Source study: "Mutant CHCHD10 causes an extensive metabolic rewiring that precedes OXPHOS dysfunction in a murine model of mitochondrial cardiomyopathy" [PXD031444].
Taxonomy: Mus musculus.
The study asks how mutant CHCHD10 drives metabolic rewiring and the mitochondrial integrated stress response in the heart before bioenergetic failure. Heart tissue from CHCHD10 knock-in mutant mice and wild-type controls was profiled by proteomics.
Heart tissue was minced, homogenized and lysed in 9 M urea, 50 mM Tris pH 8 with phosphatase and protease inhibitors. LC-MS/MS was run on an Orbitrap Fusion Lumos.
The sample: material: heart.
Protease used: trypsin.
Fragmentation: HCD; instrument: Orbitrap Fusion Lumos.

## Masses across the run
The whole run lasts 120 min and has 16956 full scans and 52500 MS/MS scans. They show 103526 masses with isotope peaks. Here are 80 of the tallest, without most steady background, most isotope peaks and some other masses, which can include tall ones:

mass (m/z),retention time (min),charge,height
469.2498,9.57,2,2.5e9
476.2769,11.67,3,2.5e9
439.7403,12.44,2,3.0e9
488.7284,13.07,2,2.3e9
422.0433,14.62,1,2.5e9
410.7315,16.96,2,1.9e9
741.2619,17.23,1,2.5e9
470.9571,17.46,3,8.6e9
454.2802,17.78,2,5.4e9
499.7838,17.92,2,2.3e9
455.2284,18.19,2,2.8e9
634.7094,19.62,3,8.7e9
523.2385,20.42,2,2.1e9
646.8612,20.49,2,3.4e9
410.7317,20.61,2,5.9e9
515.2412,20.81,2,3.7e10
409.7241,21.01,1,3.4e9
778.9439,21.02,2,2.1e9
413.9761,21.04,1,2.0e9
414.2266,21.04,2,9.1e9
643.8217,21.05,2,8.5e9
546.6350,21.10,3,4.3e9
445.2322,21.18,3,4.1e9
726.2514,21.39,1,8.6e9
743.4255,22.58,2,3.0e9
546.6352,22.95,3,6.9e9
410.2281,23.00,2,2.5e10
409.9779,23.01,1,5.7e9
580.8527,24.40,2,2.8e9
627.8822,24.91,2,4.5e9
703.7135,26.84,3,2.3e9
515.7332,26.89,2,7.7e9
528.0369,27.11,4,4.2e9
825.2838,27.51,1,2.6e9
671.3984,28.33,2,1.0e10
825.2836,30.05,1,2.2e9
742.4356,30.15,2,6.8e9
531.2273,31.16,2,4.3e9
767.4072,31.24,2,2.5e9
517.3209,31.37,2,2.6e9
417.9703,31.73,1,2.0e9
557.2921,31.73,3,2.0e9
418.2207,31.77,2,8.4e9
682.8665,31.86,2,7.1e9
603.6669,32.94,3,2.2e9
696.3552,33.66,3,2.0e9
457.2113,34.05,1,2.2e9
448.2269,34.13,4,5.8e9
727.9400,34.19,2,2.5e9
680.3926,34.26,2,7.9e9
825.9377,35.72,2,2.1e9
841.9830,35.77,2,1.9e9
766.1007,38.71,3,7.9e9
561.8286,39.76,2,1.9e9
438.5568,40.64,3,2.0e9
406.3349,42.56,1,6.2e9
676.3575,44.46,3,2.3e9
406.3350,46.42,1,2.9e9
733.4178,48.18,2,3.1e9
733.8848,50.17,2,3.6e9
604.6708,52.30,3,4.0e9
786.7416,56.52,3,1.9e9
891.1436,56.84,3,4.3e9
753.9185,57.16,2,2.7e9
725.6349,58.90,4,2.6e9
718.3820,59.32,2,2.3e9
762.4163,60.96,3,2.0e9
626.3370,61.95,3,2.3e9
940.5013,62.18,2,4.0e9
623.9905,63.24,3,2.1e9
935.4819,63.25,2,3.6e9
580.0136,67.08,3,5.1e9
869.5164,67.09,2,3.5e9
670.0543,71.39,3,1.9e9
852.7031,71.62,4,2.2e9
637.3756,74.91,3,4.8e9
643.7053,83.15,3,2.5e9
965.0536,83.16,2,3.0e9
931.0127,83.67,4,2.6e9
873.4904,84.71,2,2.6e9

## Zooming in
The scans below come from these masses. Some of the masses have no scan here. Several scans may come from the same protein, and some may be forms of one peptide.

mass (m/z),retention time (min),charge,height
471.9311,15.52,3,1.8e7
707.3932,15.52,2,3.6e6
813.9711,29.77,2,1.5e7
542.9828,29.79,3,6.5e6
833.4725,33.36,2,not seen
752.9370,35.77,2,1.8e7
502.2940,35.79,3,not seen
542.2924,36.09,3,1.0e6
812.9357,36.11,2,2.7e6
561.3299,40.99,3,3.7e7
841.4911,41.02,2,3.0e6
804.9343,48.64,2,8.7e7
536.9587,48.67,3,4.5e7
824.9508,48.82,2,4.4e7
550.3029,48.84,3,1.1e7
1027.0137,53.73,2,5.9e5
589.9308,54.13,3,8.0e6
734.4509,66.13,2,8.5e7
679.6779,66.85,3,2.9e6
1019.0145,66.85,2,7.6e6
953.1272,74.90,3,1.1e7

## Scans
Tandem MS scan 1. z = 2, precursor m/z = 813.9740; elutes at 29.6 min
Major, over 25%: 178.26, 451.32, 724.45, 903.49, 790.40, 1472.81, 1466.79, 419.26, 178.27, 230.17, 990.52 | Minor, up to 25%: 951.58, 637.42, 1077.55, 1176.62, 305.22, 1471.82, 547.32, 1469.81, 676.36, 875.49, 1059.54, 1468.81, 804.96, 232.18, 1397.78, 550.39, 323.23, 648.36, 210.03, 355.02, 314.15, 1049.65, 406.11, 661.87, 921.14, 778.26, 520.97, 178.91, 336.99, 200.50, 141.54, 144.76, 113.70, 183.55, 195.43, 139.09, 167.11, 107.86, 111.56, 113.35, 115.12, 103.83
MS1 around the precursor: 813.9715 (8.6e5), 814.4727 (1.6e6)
Fragment ions:
- 305.22: tag ion
- 419.26: b1
- 451.32: y1
- 547.32: b2
- 550.39: y2
- 637.42: y3
- 648.36: a3
- 676.36: b3
- 724.45: y4
- 790.40: b4
- 804.96: prec-H2O++
- 875.49: a5
- 903.49: b5
- 951.58: y6
- 990.52: b6
- 1059.54: b7-H2O
- 1077.55: b7
- 1176.62: b8
Rank 1: (tmtpro)-NQENISSVK(tmtpro)
Confidence: confident
Protein: Nebulette (Nebl, B7ZCI2)

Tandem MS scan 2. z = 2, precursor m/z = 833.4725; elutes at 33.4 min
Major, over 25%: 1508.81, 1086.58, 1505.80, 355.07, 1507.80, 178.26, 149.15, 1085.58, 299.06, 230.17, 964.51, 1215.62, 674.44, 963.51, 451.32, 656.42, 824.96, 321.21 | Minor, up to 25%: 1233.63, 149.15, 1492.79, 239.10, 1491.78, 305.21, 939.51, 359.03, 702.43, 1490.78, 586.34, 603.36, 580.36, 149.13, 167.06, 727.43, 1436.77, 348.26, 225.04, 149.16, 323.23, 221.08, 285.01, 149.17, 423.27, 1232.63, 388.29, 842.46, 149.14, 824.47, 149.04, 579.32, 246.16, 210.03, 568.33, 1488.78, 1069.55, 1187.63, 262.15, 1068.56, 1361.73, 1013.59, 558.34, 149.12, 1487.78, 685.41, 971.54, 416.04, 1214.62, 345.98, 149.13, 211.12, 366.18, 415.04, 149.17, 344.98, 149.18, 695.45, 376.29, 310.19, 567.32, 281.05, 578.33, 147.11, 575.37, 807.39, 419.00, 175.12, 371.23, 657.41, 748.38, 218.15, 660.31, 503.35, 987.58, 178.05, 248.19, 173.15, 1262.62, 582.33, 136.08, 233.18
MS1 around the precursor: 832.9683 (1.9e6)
Fragment ions:
- 136.08: imm Y
- 305.21: tag ion
- 451.32: y1
- 580.36: y2
- 695.45: b3
- 727.43: y3
- 824.96: prec-NH3++
- 842.46: y4
- 939.51: b5
- 1069.55: b6-NH3
- 1086.58: b6
- 1187.63: a7
- 1215.62: b7
Rank 1: VYK(tmtpro)EDFEK(tmtpro)
Confidence: fairly confident
Protein: Nebulette (Nebl, B7ZCI2)

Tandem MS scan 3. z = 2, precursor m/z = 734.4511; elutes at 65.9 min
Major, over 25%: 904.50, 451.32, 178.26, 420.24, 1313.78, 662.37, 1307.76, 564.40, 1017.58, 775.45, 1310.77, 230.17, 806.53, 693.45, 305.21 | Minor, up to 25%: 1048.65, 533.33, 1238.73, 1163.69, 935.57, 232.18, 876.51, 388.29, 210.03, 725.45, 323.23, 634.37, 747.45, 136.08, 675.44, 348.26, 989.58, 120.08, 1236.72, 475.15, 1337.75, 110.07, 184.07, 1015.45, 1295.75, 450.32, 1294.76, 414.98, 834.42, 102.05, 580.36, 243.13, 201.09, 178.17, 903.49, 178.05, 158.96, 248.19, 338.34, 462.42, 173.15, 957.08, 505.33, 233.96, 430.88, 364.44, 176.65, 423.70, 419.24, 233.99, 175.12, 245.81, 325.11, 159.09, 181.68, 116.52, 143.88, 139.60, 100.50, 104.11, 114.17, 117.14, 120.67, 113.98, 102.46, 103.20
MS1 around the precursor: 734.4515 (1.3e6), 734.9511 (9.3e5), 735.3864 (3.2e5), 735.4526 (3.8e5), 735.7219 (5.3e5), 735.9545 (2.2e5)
Fragment ions:
- 102.05: imm E
- 243.13: int(LE)
- 305.21: tag ion
- 420.24: b1
- 451.32: y1
- 505.33: a2
- 533.33: b2
- 564.40: y2
- 634.37: a3
- 662.37: b3
- 675.44: y3-H2O
- 693.45: y3
- 725.45: prec-H2O++
- 747.45: a4
- 775.45: b4
- 806.53: y4
- 904.50: b5
- 935.57: y5
- 989.58: a6
- 1017.58: b6
- 1048.65: y6
Rank 1: (tmtpro)-DLELEIK(tmtpro)
Confidence: confident
Protein: Nebulette (Nebl, B7ZCI2)

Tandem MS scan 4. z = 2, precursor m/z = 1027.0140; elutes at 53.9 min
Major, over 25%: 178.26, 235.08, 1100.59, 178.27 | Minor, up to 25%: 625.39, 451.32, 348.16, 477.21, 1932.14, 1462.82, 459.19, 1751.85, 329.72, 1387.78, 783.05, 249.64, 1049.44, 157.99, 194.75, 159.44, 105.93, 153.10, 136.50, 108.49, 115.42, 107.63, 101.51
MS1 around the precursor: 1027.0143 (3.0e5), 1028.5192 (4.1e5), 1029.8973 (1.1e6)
Fragment ions:
- 235.08: b2
- 348.16: b3
- 451.32: y1
- 459.19: b4-H2O
- 477.21: b4
- 625.39: y3
- 1100.59: y7
Rank 1: SM(ox)LEFVETPSYQSSK(tmtpro)
Confidence: fairly confident
Protein: Nebulette (Nebl, B7ZCI2)

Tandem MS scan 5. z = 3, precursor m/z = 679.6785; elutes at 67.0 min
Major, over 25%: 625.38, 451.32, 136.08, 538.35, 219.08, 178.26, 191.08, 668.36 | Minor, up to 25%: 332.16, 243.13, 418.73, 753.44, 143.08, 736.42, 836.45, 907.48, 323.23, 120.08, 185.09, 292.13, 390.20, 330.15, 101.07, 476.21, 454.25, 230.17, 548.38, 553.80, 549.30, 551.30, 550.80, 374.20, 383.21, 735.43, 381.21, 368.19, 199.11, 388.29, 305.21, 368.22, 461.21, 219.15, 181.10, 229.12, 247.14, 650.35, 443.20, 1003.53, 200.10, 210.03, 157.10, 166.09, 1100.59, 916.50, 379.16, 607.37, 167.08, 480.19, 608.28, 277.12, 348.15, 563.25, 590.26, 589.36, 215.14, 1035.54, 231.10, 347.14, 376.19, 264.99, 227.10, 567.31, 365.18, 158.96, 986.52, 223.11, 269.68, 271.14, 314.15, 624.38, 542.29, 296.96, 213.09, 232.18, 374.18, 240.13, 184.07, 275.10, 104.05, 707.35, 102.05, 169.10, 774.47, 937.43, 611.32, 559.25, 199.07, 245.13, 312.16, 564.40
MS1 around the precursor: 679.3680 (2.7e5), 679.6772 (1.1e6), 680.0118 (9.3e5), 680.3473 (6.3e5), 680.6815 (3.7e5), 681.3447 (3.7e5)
Compared with scan 4, the neutral mass is about 16.00 Da lighter. The peaks in common include that scan's y1, y3 and y7. Shifted by that mass: that scan's b2 to 219.08, b3 to 332.16, b4 to 461.21.
Fragment ions:
- 101.07: imm Q
- 102.05: imm E
- 104.05: imm M
- 120.08: imm F
- 136.08: imm Y
- 157.10: int(PS-CO)
- 167.08: int(PS-H2O)
- 181.10: int(TP-H2O)
- 185.09: int(PS)
- 191.08: a2
- 199.11: int(TP)
- 213.09: int(ET-H2O)
- 215.14: int(LE-CO)
- 219.08: b2
- 219.15: int(FV-CO)
- 229.12: int(VE)
- 231.10: int(ET)
- 243.13: int(LE)
- 245.13: int(ML)
- 247.14: int(FV)
- 269.68: y2++
- 277.12: int(EF)
- 292.13: int(YQ)
- 305.21: tag ion
- 314.15: b3-H2O
- 330.15: int(PSY-H2O)
- 332.16: b3
- 348.15: int(PSY)
- 368.22: y4-H2O++
- 374.18: int(MLE)
- 376.19: int(EFV)
- 379.16: int(SYQ)
- 390.20: int(LEF)
- 443.20: b4-H2O
- 451.32: y1
- 461.21: b4
- 476.21: int(PSYQ)
- 538.35: y2
- 550.80: y7++
- 551.30: y7++ 13C
- 590.26: b5-H2O
- 607.37: y3-H2O
- 608.28: b5
- 625.38: y3
- 707.35: b6
- 735.43: y4-H2O
- 736.42: y4-NH3
- 753.44: y4
- 916.50: y5
- 937.43: b8
- 986.52: y6-NH3
- 1003.53: y6
- 1100.59: y7
Rank 1: SMLEFVETPSYQSSK(tmtpro)
Confidence: confident
Protein: Nebulette (Nebl, B7ZCI2)

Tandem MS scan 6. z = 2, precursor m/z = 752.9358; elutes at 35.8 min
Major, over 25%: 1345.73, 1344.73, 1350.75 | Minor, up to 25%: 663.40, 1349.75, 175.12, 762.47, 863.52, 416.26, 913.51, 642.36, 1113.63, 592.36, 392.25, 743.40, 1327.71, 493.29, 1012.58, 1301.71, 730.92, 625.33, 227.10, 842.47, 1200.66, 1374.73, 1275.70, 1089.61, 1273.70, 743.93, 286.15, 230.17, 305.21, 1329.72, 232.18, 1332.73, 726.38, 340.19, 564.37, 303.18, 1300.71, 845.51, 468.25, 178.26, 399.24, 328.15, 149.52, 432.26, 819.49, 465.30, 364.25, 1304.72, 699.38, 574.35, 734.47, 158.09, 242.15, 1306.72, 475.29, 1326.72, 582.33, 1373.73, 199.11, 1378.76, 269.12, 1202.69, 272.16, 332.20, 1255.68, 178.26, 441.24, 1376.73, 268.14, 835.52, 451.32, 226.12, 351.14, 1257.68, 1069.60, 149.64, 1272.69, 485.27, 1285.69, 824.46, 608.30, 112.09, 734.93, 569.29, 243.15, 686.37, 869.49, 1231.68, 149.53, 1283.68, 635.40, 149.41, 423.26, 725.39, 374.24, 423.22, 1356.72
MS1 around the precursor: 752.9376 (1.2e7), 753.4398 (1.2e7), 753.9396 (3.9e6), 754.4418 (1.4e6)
Fragment ions:
- 112.09: imm R-NH3
- 158.09: y1-NH3
- 175.12: y1
- 199.11: int(TP)
- 227.10: int(PE)
- 242.15: int(IQ)
- 272.16: int(TVA)
- 286.15: y2-NH3
- 303.18: y2
- 305.21: tag ion
- 328.15: int(TPE)
- 340.19: int(PEI)
- 364.25: a1
- 392.25: b1
- 399.24: y3-NH3
- 416.26: y3
- 441.24: int(TPEI)
- 465.30: a2
- 468.25: int(PEIQ)
- 475.29: b2-H2O
- 493.29: b2
- 564.37: a3
- 574.35: b3-H2O
- 592.36: b3
- 625.33: y5-NH3
- 635.40: a4
- 642.36: y5
- 663.40: b4
- 725.39: y6-H2O
- 726.38: y6-NH3
- 734.47: a5
- 743.40: y6
- 743.93: prec-H2O++
- 762.47: b5
- 824.46: y7-H2O
- 835.52: a6
- 842.47: y7
- 845.51: b6-H2O
- 863.52: b6
- 913.51: y8
- 1012.58: y9
- 1089.61: b8
- 1113.63: y10
- 1202.69: b9
Rank 1: (tmtpro)-STVAVTPEIQR
Confidence: confident
Protein: Nebulette (Nebl, B7ZCI2)

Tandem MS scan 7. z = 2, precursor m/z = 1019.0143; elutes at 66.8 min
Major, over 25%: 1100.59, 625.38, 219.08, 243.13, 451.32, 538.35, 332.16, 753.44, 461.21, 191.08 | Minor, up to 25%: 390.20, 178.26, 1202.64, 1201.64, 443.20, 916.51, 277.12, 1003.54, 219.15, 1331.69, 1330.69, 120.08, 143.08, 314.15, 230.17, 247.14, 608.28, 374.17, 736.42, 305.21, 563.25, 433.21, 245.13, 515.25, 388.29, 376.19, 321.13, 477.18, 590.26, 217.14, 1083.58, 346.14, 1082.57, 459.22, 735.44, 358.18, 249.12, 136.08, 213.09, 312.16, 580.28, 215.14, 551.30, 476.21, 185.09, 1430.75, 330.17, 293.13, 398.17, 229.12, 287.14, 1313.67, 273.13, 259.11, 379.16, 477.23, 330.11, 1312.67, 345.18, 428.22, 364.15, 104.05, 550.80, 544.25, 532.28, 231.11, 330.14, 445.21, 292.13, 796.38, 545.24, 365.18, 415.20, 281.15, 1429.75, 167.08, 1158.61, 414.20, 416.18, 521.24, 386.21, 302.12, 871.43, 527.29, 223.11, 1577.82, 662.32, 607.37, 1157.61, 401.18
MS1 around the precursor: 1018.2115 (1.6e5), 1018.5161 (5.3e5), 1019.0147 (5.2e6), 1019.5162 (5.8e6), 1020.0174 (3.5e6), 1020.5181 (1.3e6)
Same neutral mass as scan 5, at another charge and at about the same time. Shared peaks include scan 5's y1, y2, y3, y4, y5, y6, y7 and y7++.
Fragment ions:
- 104.05: imm M
- 120.08: imm F
- 136.08: imm Y
- 167.08: int(PS-H2O)
- 185.09: int(PS)
- 191.08: a2
- 215.14: int(LE-CO)
- 217.14: int(ML-CO)
- 219.08: b2
- 219.15: int(FV-CO)
- 229.12: int(VE)
- 243.13: int(LE)
- 245.13: int(ML)
- 247.14: int(FV)
- 249.12: int(EF-CO)
- 259.11: int(EF-H2O)
- 277.12: int(EF)
- 292.13: int(YQ)
- 305.21: tag ion
- 312.16: int(VET-H2O)
- 314.15: b3-H2O
- 330.17: int(VET)
- 332.16: b3
- 358.18: int(EFV-H2O)
- 374.17: int(MLE)
- 376.19: int(EFV)
- 379.16: int(SYQ)
- 390.20: int(LEF)
- 433.21: a4
- 443.20: b4-H2O
- 451.32: y1
- 461.21: b4
- 476.21: int(PSYQ)
- 477.23: int(FVET)
- 521.24: int(MLEF)
- 538.35: y2
- 550.80: y7++
- 551.30: y7++ 13C
- 580.28: a5
- 590.26: b5-H2O
- 607.37: y3-H2O
- 608.28: b5
- 625.38: y3
- 735.44: y4-H2O
- 736.42: y4-NH3
- 753.44: y4
- 916.51: y5
- 1003.54: y6
- 1082.57: y7-H2O
- 1083.58: y7-H2O 13C
- 1100.59: y7
- 1201.64: y8
- 1202.64: y8 13C
- 1312.67: y9-H2O
- 1313.67: y9-NH3
- 1330.69: y9
- 1331.69: y9 13C
- 1429.75: y10
- 1430.75: y10 13C
Rank 1: SMLEFVETPSYQSSK(tmtpro)
Confidence: confident
Protein: Nebulette (Nebl, B7ZCI2)

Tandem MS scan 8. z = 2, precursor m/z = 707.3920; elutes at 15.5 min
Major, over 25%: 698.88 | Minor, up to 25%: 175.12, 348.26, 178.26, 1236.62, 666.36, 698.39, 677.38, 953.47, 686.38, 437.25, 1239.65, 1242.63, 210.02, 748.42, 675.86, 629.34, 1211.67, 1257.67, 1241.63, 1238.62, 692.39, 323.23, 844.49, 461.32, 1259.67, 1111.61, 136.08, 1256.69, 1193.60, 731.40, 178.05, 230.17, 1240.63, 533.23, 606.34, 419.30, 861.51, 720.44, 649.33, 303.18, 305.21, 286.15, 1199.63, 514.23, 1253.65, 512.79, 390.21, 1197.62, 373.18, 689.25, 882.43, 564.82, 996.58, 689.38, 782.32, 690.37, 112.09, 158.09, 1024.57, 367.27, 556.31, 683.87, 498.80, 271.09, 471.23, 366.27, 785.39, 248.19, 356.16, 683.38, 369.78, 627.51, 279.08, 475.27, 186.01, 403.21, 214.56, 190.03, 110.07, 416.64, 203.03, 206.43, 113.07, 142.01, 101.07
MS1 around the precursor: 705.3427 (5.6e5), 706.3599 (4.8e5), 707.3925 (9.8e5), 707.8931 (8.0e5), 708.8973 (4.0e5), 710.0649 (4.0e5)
Fragment ions:
- 101.07: imm Q
- 112.09: imm R-NH3
- 136.08: imm Y
- 158.09: y1-NH3
- 175.12: y1
- 286.15: y2-NH3
- 303.18: y2
- 305.21: tag ion
- 373.18: y3-NH3
- 390.21: y3
- 461.32: b1
- 512.79: b6++
- 556.31: b7++
- 649.33: y5-NH3
- 666.36: y5
- 698.39: prec-H2O++
- 698.88: prec-NH3++
- 720.44: a4
- 731.40: b4-NH3
- 748.42: b4
- 844.49: b5-NH3
- 861.51: b5
- 882.43: y7
- 953.47: y8
- 996.58: a6
- 1024.57: b6
- 1111.61: b7
- 1211.67: a8
- 1239.65: b8
Rank 1: (tmtpro)-RASEIYSQR
Confidence: confident
Protein: Nebulette (Nebl, B7ZCI2)

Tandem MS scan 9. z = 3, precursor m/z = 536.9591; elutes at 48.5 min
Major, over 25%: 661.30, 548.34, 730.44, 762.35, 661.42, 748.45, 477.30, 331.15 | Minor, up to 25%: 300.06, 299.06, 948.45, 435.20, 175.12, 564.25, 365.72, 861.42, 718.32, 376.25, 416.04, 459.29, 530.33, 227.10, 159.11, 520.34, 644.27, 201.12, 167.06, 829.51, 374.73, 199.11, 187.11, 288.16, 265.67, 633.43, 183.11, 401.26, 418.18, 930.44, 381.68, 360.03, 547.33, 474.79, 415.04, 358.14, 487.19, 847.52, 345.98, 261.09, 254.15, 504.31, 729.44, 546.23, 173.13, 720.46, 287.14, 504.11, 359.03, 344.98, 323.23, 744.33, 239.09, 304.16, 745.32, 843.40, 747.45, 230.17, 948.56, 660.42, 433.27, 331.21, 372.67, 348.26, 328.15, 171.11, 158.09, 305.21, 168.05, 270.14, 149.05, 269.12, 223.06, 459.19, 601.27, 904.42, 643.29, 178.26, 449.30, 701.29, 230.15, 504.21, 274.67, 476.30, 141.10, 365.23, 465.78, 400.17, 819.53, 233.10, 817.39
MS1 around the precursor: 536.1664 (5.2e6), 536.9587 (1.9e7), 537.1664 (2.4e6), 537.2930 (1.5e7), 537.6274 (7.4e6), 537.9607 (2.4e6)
Fragment ions:
- 158.09: y1-NH3
- 159.11: int(SV-CO)
- 171.11: int(TP-CO)
- 173.13: int(LS-CO)
- 175.12: y1
- 183.11: int(LS-H2O)
- 187.11: int(SV)
- 199.11: int(TP)
- 201.12: int(LS)
- 227.10: int(PE)
- 233.10: int(EM-CO)
- 261.09: int(EM)
- 270.14: int(SVT-H2O)
- 287.14: y2-NH3
- 288.16: int(SVT)
- 304.16: y2
- 305.21: tag ion
- 328.15: int(TPE)
- 331.15: y5++
- 348.26: a1
- 358.14: int(PEM)
- 372.67: y6-H2O++
- 376.25: b1
- 381.68: y6++
- 418.18: y3-NH3
- 435.20: y3
- 449.30: a2
- 459.19: int(TPEM)
- 459.29: b2-H2O
- 477.30: b2
- 487.19: int(PEME)
- 520.34: a3
- 530.33: b3-H2O
- 546.23: y4-H2O
- 548.34: b3
- 564.25: y4
- 633.43: a4
- 643.29: y5-H2O
- 644.27: y5-NH3
- 661.30: y5
- 661.42: b4
- 720.46: a5
- 730.44: b5-H2O
- 744.33: y6-H2O
- 745.32: y6-NH3
- 748.45: b5
- 762.35: y6
- 819.53: a6
- 829.51: b6-H2O
- 843.40: y7-H2O
- 847.52: b6
- 861.42: y7
- 930.44: y8-H2O
- 948.45: y8
- 948.56: b7
Rank 1: (tmtpro)-ATALSVTPEMER
Confidence: confident
Protein: Nebulette (Nebl, B7ZCI2)

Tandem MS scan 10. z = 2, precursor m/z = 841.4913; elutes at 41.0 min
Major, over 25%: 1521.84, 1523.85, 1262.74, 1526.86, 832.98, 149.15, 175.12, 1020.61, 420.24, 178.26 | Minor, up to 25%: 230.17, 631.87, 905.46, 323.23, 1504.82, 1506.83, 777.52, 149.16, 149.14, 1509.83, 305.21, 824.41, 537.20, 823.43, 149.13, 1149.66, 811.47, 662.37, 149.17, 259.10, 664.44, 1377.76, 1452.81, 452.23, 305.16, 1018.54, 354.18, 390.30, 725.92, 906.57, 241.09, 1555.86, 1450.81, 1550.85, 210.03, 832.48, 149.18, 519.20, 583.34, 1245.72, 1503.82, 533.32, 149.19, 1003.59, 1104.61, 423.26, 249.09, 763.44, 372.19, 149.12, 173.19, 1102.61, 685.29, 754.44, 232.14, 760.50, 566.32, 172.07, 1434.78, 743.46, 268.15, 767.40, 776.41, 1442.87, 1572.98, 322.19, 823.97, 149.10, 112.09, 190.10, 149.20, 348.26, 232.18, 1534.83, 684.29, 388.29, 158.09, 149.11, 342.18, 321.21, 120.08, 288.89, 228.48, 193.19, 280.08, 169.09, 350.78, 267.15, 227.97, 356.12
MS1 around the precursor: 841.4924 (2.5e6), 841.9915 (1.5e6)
Fragment ions:
- 112.09: imm R-NH3
- 158.09: y1-NH3
- 175.12: y1
- 232.14: y2
- 305.21: tag ion
- 420.24: b1
- 533.32: b2
- 566.32: y7-H2O++
- 631.87: y8++
- 662.37: b3
- 664.44: y3
- 725.92: b7++
- 754.44: b8++
- 760.50: y4-NH3
- 776.41: b4
- 777.52: y4
- 832.48: prec-H2O++
- 832.98: prec-NH3++
- 905.46: b5
- 906.57: y5
- 1003.59: y6-NH3
- 1018.54: b6
- 1020.61: y6
- 1149.66: y7
- 1245.72: y8-NH3
- 1262.74: y8
Rank 1: (tmtpro)-DLENEIK(tmtpro)GR
Confidence: confident
Protein: Nebulette (Nebl, B7ZCI2)

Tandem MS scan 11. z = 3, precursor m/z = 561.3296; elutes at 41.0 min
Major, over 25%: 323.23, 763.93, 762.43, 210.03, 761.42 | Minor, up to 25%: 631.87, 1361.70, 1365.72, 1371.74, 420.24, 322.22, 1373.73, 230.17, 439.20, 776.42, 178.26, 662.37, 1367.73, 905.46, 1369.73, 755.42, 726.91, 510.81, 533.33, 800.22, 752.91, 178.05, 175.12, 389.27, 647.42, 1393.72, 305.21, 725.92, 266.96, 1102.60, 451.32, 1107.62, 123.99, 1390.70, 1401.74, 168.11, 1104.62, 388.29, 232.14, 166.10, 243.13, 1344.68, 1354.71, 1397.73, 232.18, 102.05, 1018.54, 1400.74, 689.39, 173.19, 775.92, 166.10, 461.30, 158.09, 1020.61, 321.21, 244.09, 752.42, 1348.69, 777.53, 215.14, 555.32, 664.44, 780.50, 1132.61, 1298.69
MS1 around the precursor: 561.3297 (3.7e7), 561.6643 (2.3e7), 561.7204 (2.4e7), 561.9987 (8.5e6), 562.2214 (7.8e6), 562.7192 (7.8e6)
Same neutral mass as scan 10, in a different charge state and at about the same time. The peaks in common include scan 10's b6, b7++, y1, y2, y3, y4, y6 and y8++.
Fragment ions:
- 102.05: imm E
- 158.09: y1-NH3
- 175.12: y1
- 232.14: y2
- 305.21: tag ion
- 389.27: y4++
- 420.24: b1
- 510.81: y6++
- 533.33: b2
- 555.32: prec-H2O+++
- 631.87: y8++
- 647.42: y3-NH3
- 662.37: b3
- 664.44: y3
- 725.92: b7++
- 776.42: b4
- 777.53: y4
- 905.46: b5
- 1018.54: b6
- 1020.61: y6
Rank 1: (tmtpro)-DLENEIK(tmtpro)GR
Confidence: confident
Protein: Nebulette (Nebl, B7ZCI2)

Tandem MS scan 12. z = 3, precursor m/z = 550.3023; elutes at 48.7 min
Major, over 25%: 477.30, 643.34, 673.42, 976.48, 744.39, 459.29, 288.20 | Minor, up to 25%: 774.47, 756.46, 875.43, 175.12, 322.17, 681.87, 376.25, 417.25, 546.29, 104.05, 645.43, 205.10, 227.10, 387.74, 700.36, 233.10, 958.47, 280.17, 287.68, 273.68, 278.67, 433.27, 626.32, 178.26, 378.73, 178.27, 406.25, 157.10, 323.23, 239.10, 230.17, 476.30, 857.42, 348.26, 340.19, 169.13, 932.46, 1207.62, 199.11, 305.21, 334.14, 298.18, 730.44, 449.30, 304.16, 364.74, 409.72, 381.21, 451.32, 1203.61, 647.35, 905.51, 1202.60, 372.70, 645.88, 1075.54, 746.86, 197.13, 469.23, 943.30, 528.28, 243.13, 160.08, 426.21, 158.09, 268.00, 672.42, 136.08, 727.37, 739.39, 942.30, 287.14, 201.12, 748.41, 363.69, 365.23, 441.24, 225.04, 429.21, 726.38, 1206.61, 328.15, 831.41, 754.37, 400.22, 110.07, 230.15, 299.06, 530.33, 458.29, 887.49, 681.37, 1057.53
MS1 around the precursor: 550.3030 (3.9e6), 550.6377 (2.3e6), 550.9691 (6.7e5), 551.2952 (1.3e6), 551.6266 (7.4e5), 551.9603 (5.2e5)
Fragment ions:
- 104.05: imm M
- 158.09: y1-NH3
- 169.13: int(PV-CO)
- 175.12: y1
- 197.13: int(PV)
- 199.11: int(TP)
- 201.12: int(VT)
- 205.10: int(TM-CO)
- 227.10: int(PE)
- 233.10: int(TM)
- 243.13: int(EI)
- 280.17: int(TPV-H2O)
- 287.14: y2-NH3
- 298.18: int(TPV)
- 304.16: y2
- 305.21: tag ion
- 322.17: y5++
- 328.15: int(TPE)
- 334.14: int(TMT)
- 340.19: int(PEI)
- 348.26: a1
- 363.69: y6-H2O++
- 372.70: y6++
- 376.25: b1
- 400.22: y3-NH3
- 417.25: y3
- 429.21: y7-H2O++
- 441.24: int(TPEI)
- 449.30: a2
- 459.29: b2-H2O
- 469.23: int(PEIE)
- 477.30: b2
- 528.28: y4-H2O
- 546.29: y4
- 626.32: y5-NH3
- 643.34: y5
- 645.43: a4
- 673.42: b4
- 726.38: y6-H2O
- 727.37: y6-NH3
- 744.39: y6
- 756.46: b5-H2O
- 774.47: b5
- 857.42: y7-H2O
- 875.43: y7
- 887.49: b6-H2O
- 905.51: b6
- 958.47: y8-H2O
- 976.48: y8
- 1057.53: y9-H2O
- 1075.54: y9
Rank 1: (tmtpro)-ATPVTMTPEIER
Confidence: confident
Protein: Nebulette (Nebl, B7ZCI2)

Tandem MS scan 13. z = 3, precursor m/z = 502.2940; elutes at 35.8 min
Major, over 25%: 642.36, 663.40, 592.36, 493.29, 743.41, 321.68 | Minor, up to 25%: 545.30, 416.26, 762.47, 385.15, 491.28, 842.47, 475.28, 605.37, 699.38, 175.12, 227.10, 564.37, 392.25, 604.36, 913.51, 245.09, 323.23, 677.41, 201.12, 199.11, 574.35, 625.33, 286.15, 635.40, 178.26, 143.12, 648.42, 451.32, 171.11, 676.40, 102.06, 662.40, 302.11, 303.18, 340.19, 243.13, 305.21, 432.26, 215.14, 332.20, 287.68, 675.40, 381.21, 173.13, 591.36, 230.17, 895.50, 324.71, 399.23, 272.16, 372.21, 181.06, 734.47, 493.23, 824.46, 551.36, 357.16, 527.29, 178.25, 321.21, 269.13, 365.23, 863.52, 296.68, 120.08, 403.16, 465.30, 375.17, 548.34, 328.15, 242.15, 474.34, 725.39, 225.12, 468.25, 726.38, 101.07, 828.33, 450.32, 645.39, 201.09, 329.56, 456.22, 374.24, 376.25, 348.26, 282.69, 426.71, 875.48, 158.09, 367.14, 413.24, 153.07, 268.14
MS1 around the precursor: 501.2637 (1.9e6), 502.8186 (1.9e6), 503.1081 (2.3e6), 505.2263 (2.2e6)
The same neutral mass as scan 6, in a different charge state and at about the same time. Shared peaks include that scan's b6, y1, y2, y3, y5, y6, y7 and y8.
Fragment ions:
- 101.07: imm Q
- 102.06: imm E
- 143.12: int(VA-CO)
- 158.09: y1-NH3
- 171.11: int(VA)
- 173.13: int(TV-CO)
- 175.12: y1
- 199.11: int(TP)
- 201.12: int(TV)
- 215.14: int(EI-CO)
- 225.12: int(EI-H2O)
- 227.10: int(PE)
- 242.15: int(IQ)
- 243.13: int(EI)
- 272.16: int(TVA)
- 286.15: y2-NH3
- 303.18: y2
- 305.21: tag ion
- 321.68: y5++
- 328.15: int(TPE)
- 340.19: int(PEI)
- 372.21: y6++
- 392.25: b1
- 399.23: y3-NH3
- 416.26: y3
- 465.30: a2
- 468.25: int(PEIQ)
- 475.28: b2-H2O
- 493.29: b2
- 527.29: y4-H2O
- 545.30: y4
- 564.37: a3
- 574.35: b3-H2O
- 592.36: b3
- 625.33: y5-NH3
- 635.40: a4
- 642.36: y5
- 645.39: b4-H2O
- 663.40: b4
- 725.39: y6-H2O
- 726.38: y6-NH3
- 734.47: a5
- 743.41: y6
- 762.47: b5
- 824.46: y7-H2O
- 842.47: y7
- 863.52: b6
- 895.50: y8-H2O
- 913.51: y8
Rank 1: (tmtpro)-STVAVTPEIQR
Confidence: confident
Protein: Nebulette (Nebl, B7ZCI2)

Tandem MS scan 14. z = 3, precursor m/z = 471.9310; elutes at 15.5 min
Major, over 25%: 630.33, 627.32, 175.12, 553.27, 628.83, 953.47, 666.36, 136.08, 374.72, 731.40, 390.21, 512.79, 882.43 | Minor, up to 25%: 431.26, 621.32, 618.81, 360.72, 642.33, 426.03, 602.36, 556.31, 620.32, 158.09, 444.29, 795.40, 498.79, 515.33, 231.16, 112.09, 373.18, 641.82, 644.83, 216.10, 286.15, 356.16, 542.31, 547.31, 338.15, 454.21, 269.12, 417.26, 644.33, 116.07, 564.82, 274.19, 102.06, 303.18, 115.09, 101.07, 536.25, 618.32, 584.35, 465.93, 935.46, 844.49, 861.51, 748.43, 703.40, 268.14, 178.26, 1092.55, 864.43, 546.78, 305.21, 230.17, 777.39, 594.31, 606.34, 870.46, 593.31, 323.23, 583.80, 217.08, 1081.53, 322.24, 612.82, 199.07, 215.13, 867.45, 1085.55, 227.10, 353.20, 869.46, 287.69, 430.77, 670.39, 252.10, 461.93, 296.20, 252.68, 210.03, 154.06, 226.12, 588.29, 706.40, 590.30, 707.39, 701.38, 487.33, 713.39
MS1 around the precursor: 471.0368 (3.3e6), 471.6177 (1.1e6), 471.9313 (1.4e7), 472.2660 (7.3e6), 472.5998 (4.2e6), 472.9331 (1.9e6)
Same neutral mass as scan 8, at another charge and at about the same time. Shared peaks include scan 8's b6++, b7++, y1, y2, y3, y5, y7 and y8.
Fragment ions:
- 101.07: imm Q
- 102.06: imm E
- 112.09: imm R-NH3
- 136.08: imm Y
- 158.09: y1-NH3
- 175.12: y1
- 199.07: int(SE-H2O)
- 216.10: int(SQ)
- 217.08: int(SE)
- 231.16: b1++
- 286.15: y2-NH3
- 303.18: y2
- 305.21: tag ion
- 373.18: y3-NH3
- 374.72: b4++
- 390.21: y3
- 431.26: b5++
- 465.93: prec-H2O+++
- 512.79: b6++
- 515.33: b2-NH3
- 536.25: y4-NH3
- 547.31: b7-H2O++
- 553.27: y4
- 556.31: b7++
- 602.36: b3-NH3
- 666.36: y5
- 707.39: prec++
- 731.40: b4-NH3
- 748.43: b4
- 777.39: y6-H2O
- 795.40: y6
- 844.49: b5-NH3
- 861.51: b5
- 864.43: y7-H2O
- 882.43: y7
- 935.46: y8-H2O
- 953.47: y8
Rank 1: (tmtpro)-RASEIYSQR
Confidence: confident
Protein: Nebulette (Nebl, B7ZCI2)

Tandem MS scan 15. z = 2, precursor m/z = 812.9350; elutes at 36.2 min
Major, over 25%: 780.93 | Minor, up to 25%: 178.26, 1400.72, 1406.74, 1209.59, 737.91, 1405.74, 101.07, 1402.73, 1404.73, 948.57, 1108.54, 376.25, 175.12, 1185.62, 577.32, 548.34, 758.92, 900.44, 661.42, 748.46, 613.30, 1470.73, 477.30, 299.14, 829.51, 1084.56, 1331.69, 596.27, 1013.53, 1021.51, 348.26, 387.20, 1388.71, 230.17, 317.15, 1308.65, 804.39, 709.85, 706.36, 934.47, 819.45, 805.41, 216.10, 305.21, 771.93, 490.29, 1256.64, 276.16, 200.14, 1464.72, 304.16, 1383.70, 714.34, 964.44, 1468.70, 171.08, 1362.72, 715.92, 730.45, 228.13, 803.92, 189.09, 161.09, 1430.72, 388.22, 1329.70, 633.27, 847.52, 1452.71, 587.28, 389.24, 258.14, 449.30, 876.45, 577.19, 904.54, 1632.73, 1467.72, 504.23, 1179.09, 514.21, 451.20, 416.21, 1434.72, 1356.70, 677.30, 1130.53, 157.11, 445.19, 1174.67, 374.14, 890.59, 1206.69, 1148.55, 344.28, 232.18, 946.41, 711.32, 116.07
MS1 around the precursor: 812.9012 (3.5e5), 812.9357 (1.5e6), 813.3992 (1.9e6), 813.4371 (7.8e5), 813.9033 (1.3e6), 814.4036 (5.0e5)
Against scan 9, this peptide measures about 16.00 Da heavier. The peaks in common include that scan's b2, b3, b4, b5, b6, b7, y1 and y2. Moved by the same mass: scan 9's y3 to 451.20, y5 to 677.30, y8 to 964.44.
Fragment ions:
- 157.11: y1-H2O
- 175.12: y1
- 304.16: y2
- 305.21: tag ion
- 348.26: a1
- 376.25: b1
- 387.20: y3-CH4SO
- 449.30: a2
- 451.20: y3
- 477.30: b2
- 548.34: b3
- 613.30: y5-CH4SO
- 661.42: b4
- 677.30: y5
- 714.34: y6-CH4SO
- 730.45: b5-H2O
- 748.46: b5
- 780.93: prec-CH4SO++
- 803.92: prec-H2O++
- 829.51: b6-H2O
- 847.52: b6
- 900.44: y8-CH4SO
- 948.57: b7
- 964.44: y8
- 1013.53: y9-CH4SO
- 1084.56: y10-CH4SO
- 1148.55: y10
- 1174.67: b9
- 1185.62: y11-CH4SO
Rank 1: (tmtpro)-ATALSVTPEM(ox)ER
Confidence: fairly confident
Protein: Nebulette (Nebl, B7ZCI2)

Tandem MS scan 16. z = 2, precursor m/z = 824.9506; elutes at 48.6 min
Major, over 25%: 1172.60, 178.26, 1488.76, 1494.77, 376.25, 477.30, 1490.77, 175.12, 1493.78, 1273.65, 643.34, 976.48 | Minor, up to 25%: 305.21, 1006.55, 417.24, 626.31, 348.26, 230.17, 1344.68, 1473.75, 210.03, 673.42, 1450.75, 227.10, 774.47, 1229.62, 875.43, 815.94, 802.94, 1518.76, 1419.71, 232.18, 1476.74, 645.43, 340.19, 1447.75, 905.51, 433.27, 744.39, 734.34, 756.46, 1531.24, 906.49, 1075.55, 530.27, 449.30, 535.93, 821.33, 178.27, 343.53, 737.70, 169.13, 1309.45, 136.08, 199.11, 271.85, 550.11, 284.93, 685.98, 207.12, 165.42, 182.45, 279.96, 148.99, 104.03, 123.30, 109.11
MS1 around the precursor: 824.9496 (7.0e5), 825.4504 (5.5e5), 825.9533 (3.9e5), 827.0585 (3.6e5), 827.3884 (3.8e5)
Same neutral mass as scan 12, at another charge and at about the same time. Shared peaks include that scan's b6, y1, y3, y5, y6, y7, y8 and y9.
Fragment ions:
- 175.12: y1
- 199.11: int(TP)
- 227.10: int(PE)
- 305.21: tag ion
- 340.19: int(PEI)
- 348.26: a1
- 376.25: b1
- 417.24: y3
- 449.30: a2
- 477.30: b2
- 530.27: int(PVTMT)
- 626.31: y5-NH3
- 643.34: y5
- 645.43: a4
- 673.42: b4
- 744.39: y6
- 756.46: b5-H2O
- 774.47: b5
- 815.94: prec-H2O++
- 875.43: y7
- 905.51: b6
- 976.48: y8
- 1006.55: b7
- 1075.55: y9
- 1172.60: y10
- 1273.65: y11
Rank 1: (tmtpro)-ATPVTMTPEIER
Confidence: confident
Protein: Nebulette (Nebl, B7ZCI2)

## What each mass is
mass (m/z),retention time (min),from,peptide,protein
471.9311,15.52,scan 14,(tmtpro)-RASEIYSQR,Nebl
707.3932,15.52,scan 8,(tmtpro)-RASEIYSQR,Nebl
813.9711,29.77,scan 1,(tmtpro)-NQENISSVK(tmtpro),Nebl
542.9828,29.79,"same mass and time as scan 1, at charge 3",(tmtpro)-NQENISSVK(tmtpro),Nebl
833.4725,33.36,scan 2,VYK(tmtpro)EDFEK(tmtpro),Nebl
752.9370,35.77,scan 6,(tmtpro)-STVAVTPEIQR,Nebl
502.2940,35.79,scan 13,(tmtpro)-STVAVTPEIQR,Nebl
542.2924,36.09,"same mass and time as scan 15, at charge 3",(tmtpro)-ATALSVTPEM(ox)ER,Nebl
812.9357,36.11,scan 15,(tmtpro)-ATALSVTPEM(ox)ER,Nebl
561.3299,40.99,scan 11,(tmtpro)-DLENEIK(tmtpro)GR,Nebl
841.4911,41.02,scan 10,(tmtpro)-DLENEIK(tmtpro)GR,Nebl
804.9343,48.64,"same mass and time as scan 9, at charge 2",(tmtpro)-ATALSVTPEMER,Nebl
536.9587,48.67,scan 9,(tmtpro)-ATALSVTPEMER,Nebl
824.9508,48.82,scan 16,(tmtpro)-ATPVTMTPEIER,Nebl
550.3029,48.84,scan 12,(tmtpro)-ATPVTMTPEIER,Nebl
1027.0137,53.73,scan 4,SM(ox)LEFVETPSYQSSK(tmtpro),Nebl
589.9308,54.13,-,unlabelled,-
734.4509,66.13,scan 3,(tmtpro)-DLELEIK(tmtpro),Nebl
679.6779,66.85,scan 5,SMLEFVETPSYQSSK(tmtpro),Nebl
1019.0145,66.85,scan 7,SMLEFVETPSYQSSK(tmtpro),Nebl
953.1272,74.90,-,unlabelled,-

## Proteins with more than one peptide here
- Scans 1, 2, 3, 4, 5, 6, 7, 8, 9, 10, 11, 12, 13, 14, 15 and 16: 9 peptides of Nebulette (Nebl, B7ZCI2). These scans cover residues 350-364, 374-381, 452-458, 526-534, 550-558, 572-582, 664-675, 726-737 and 741-749 of its 1014 residues.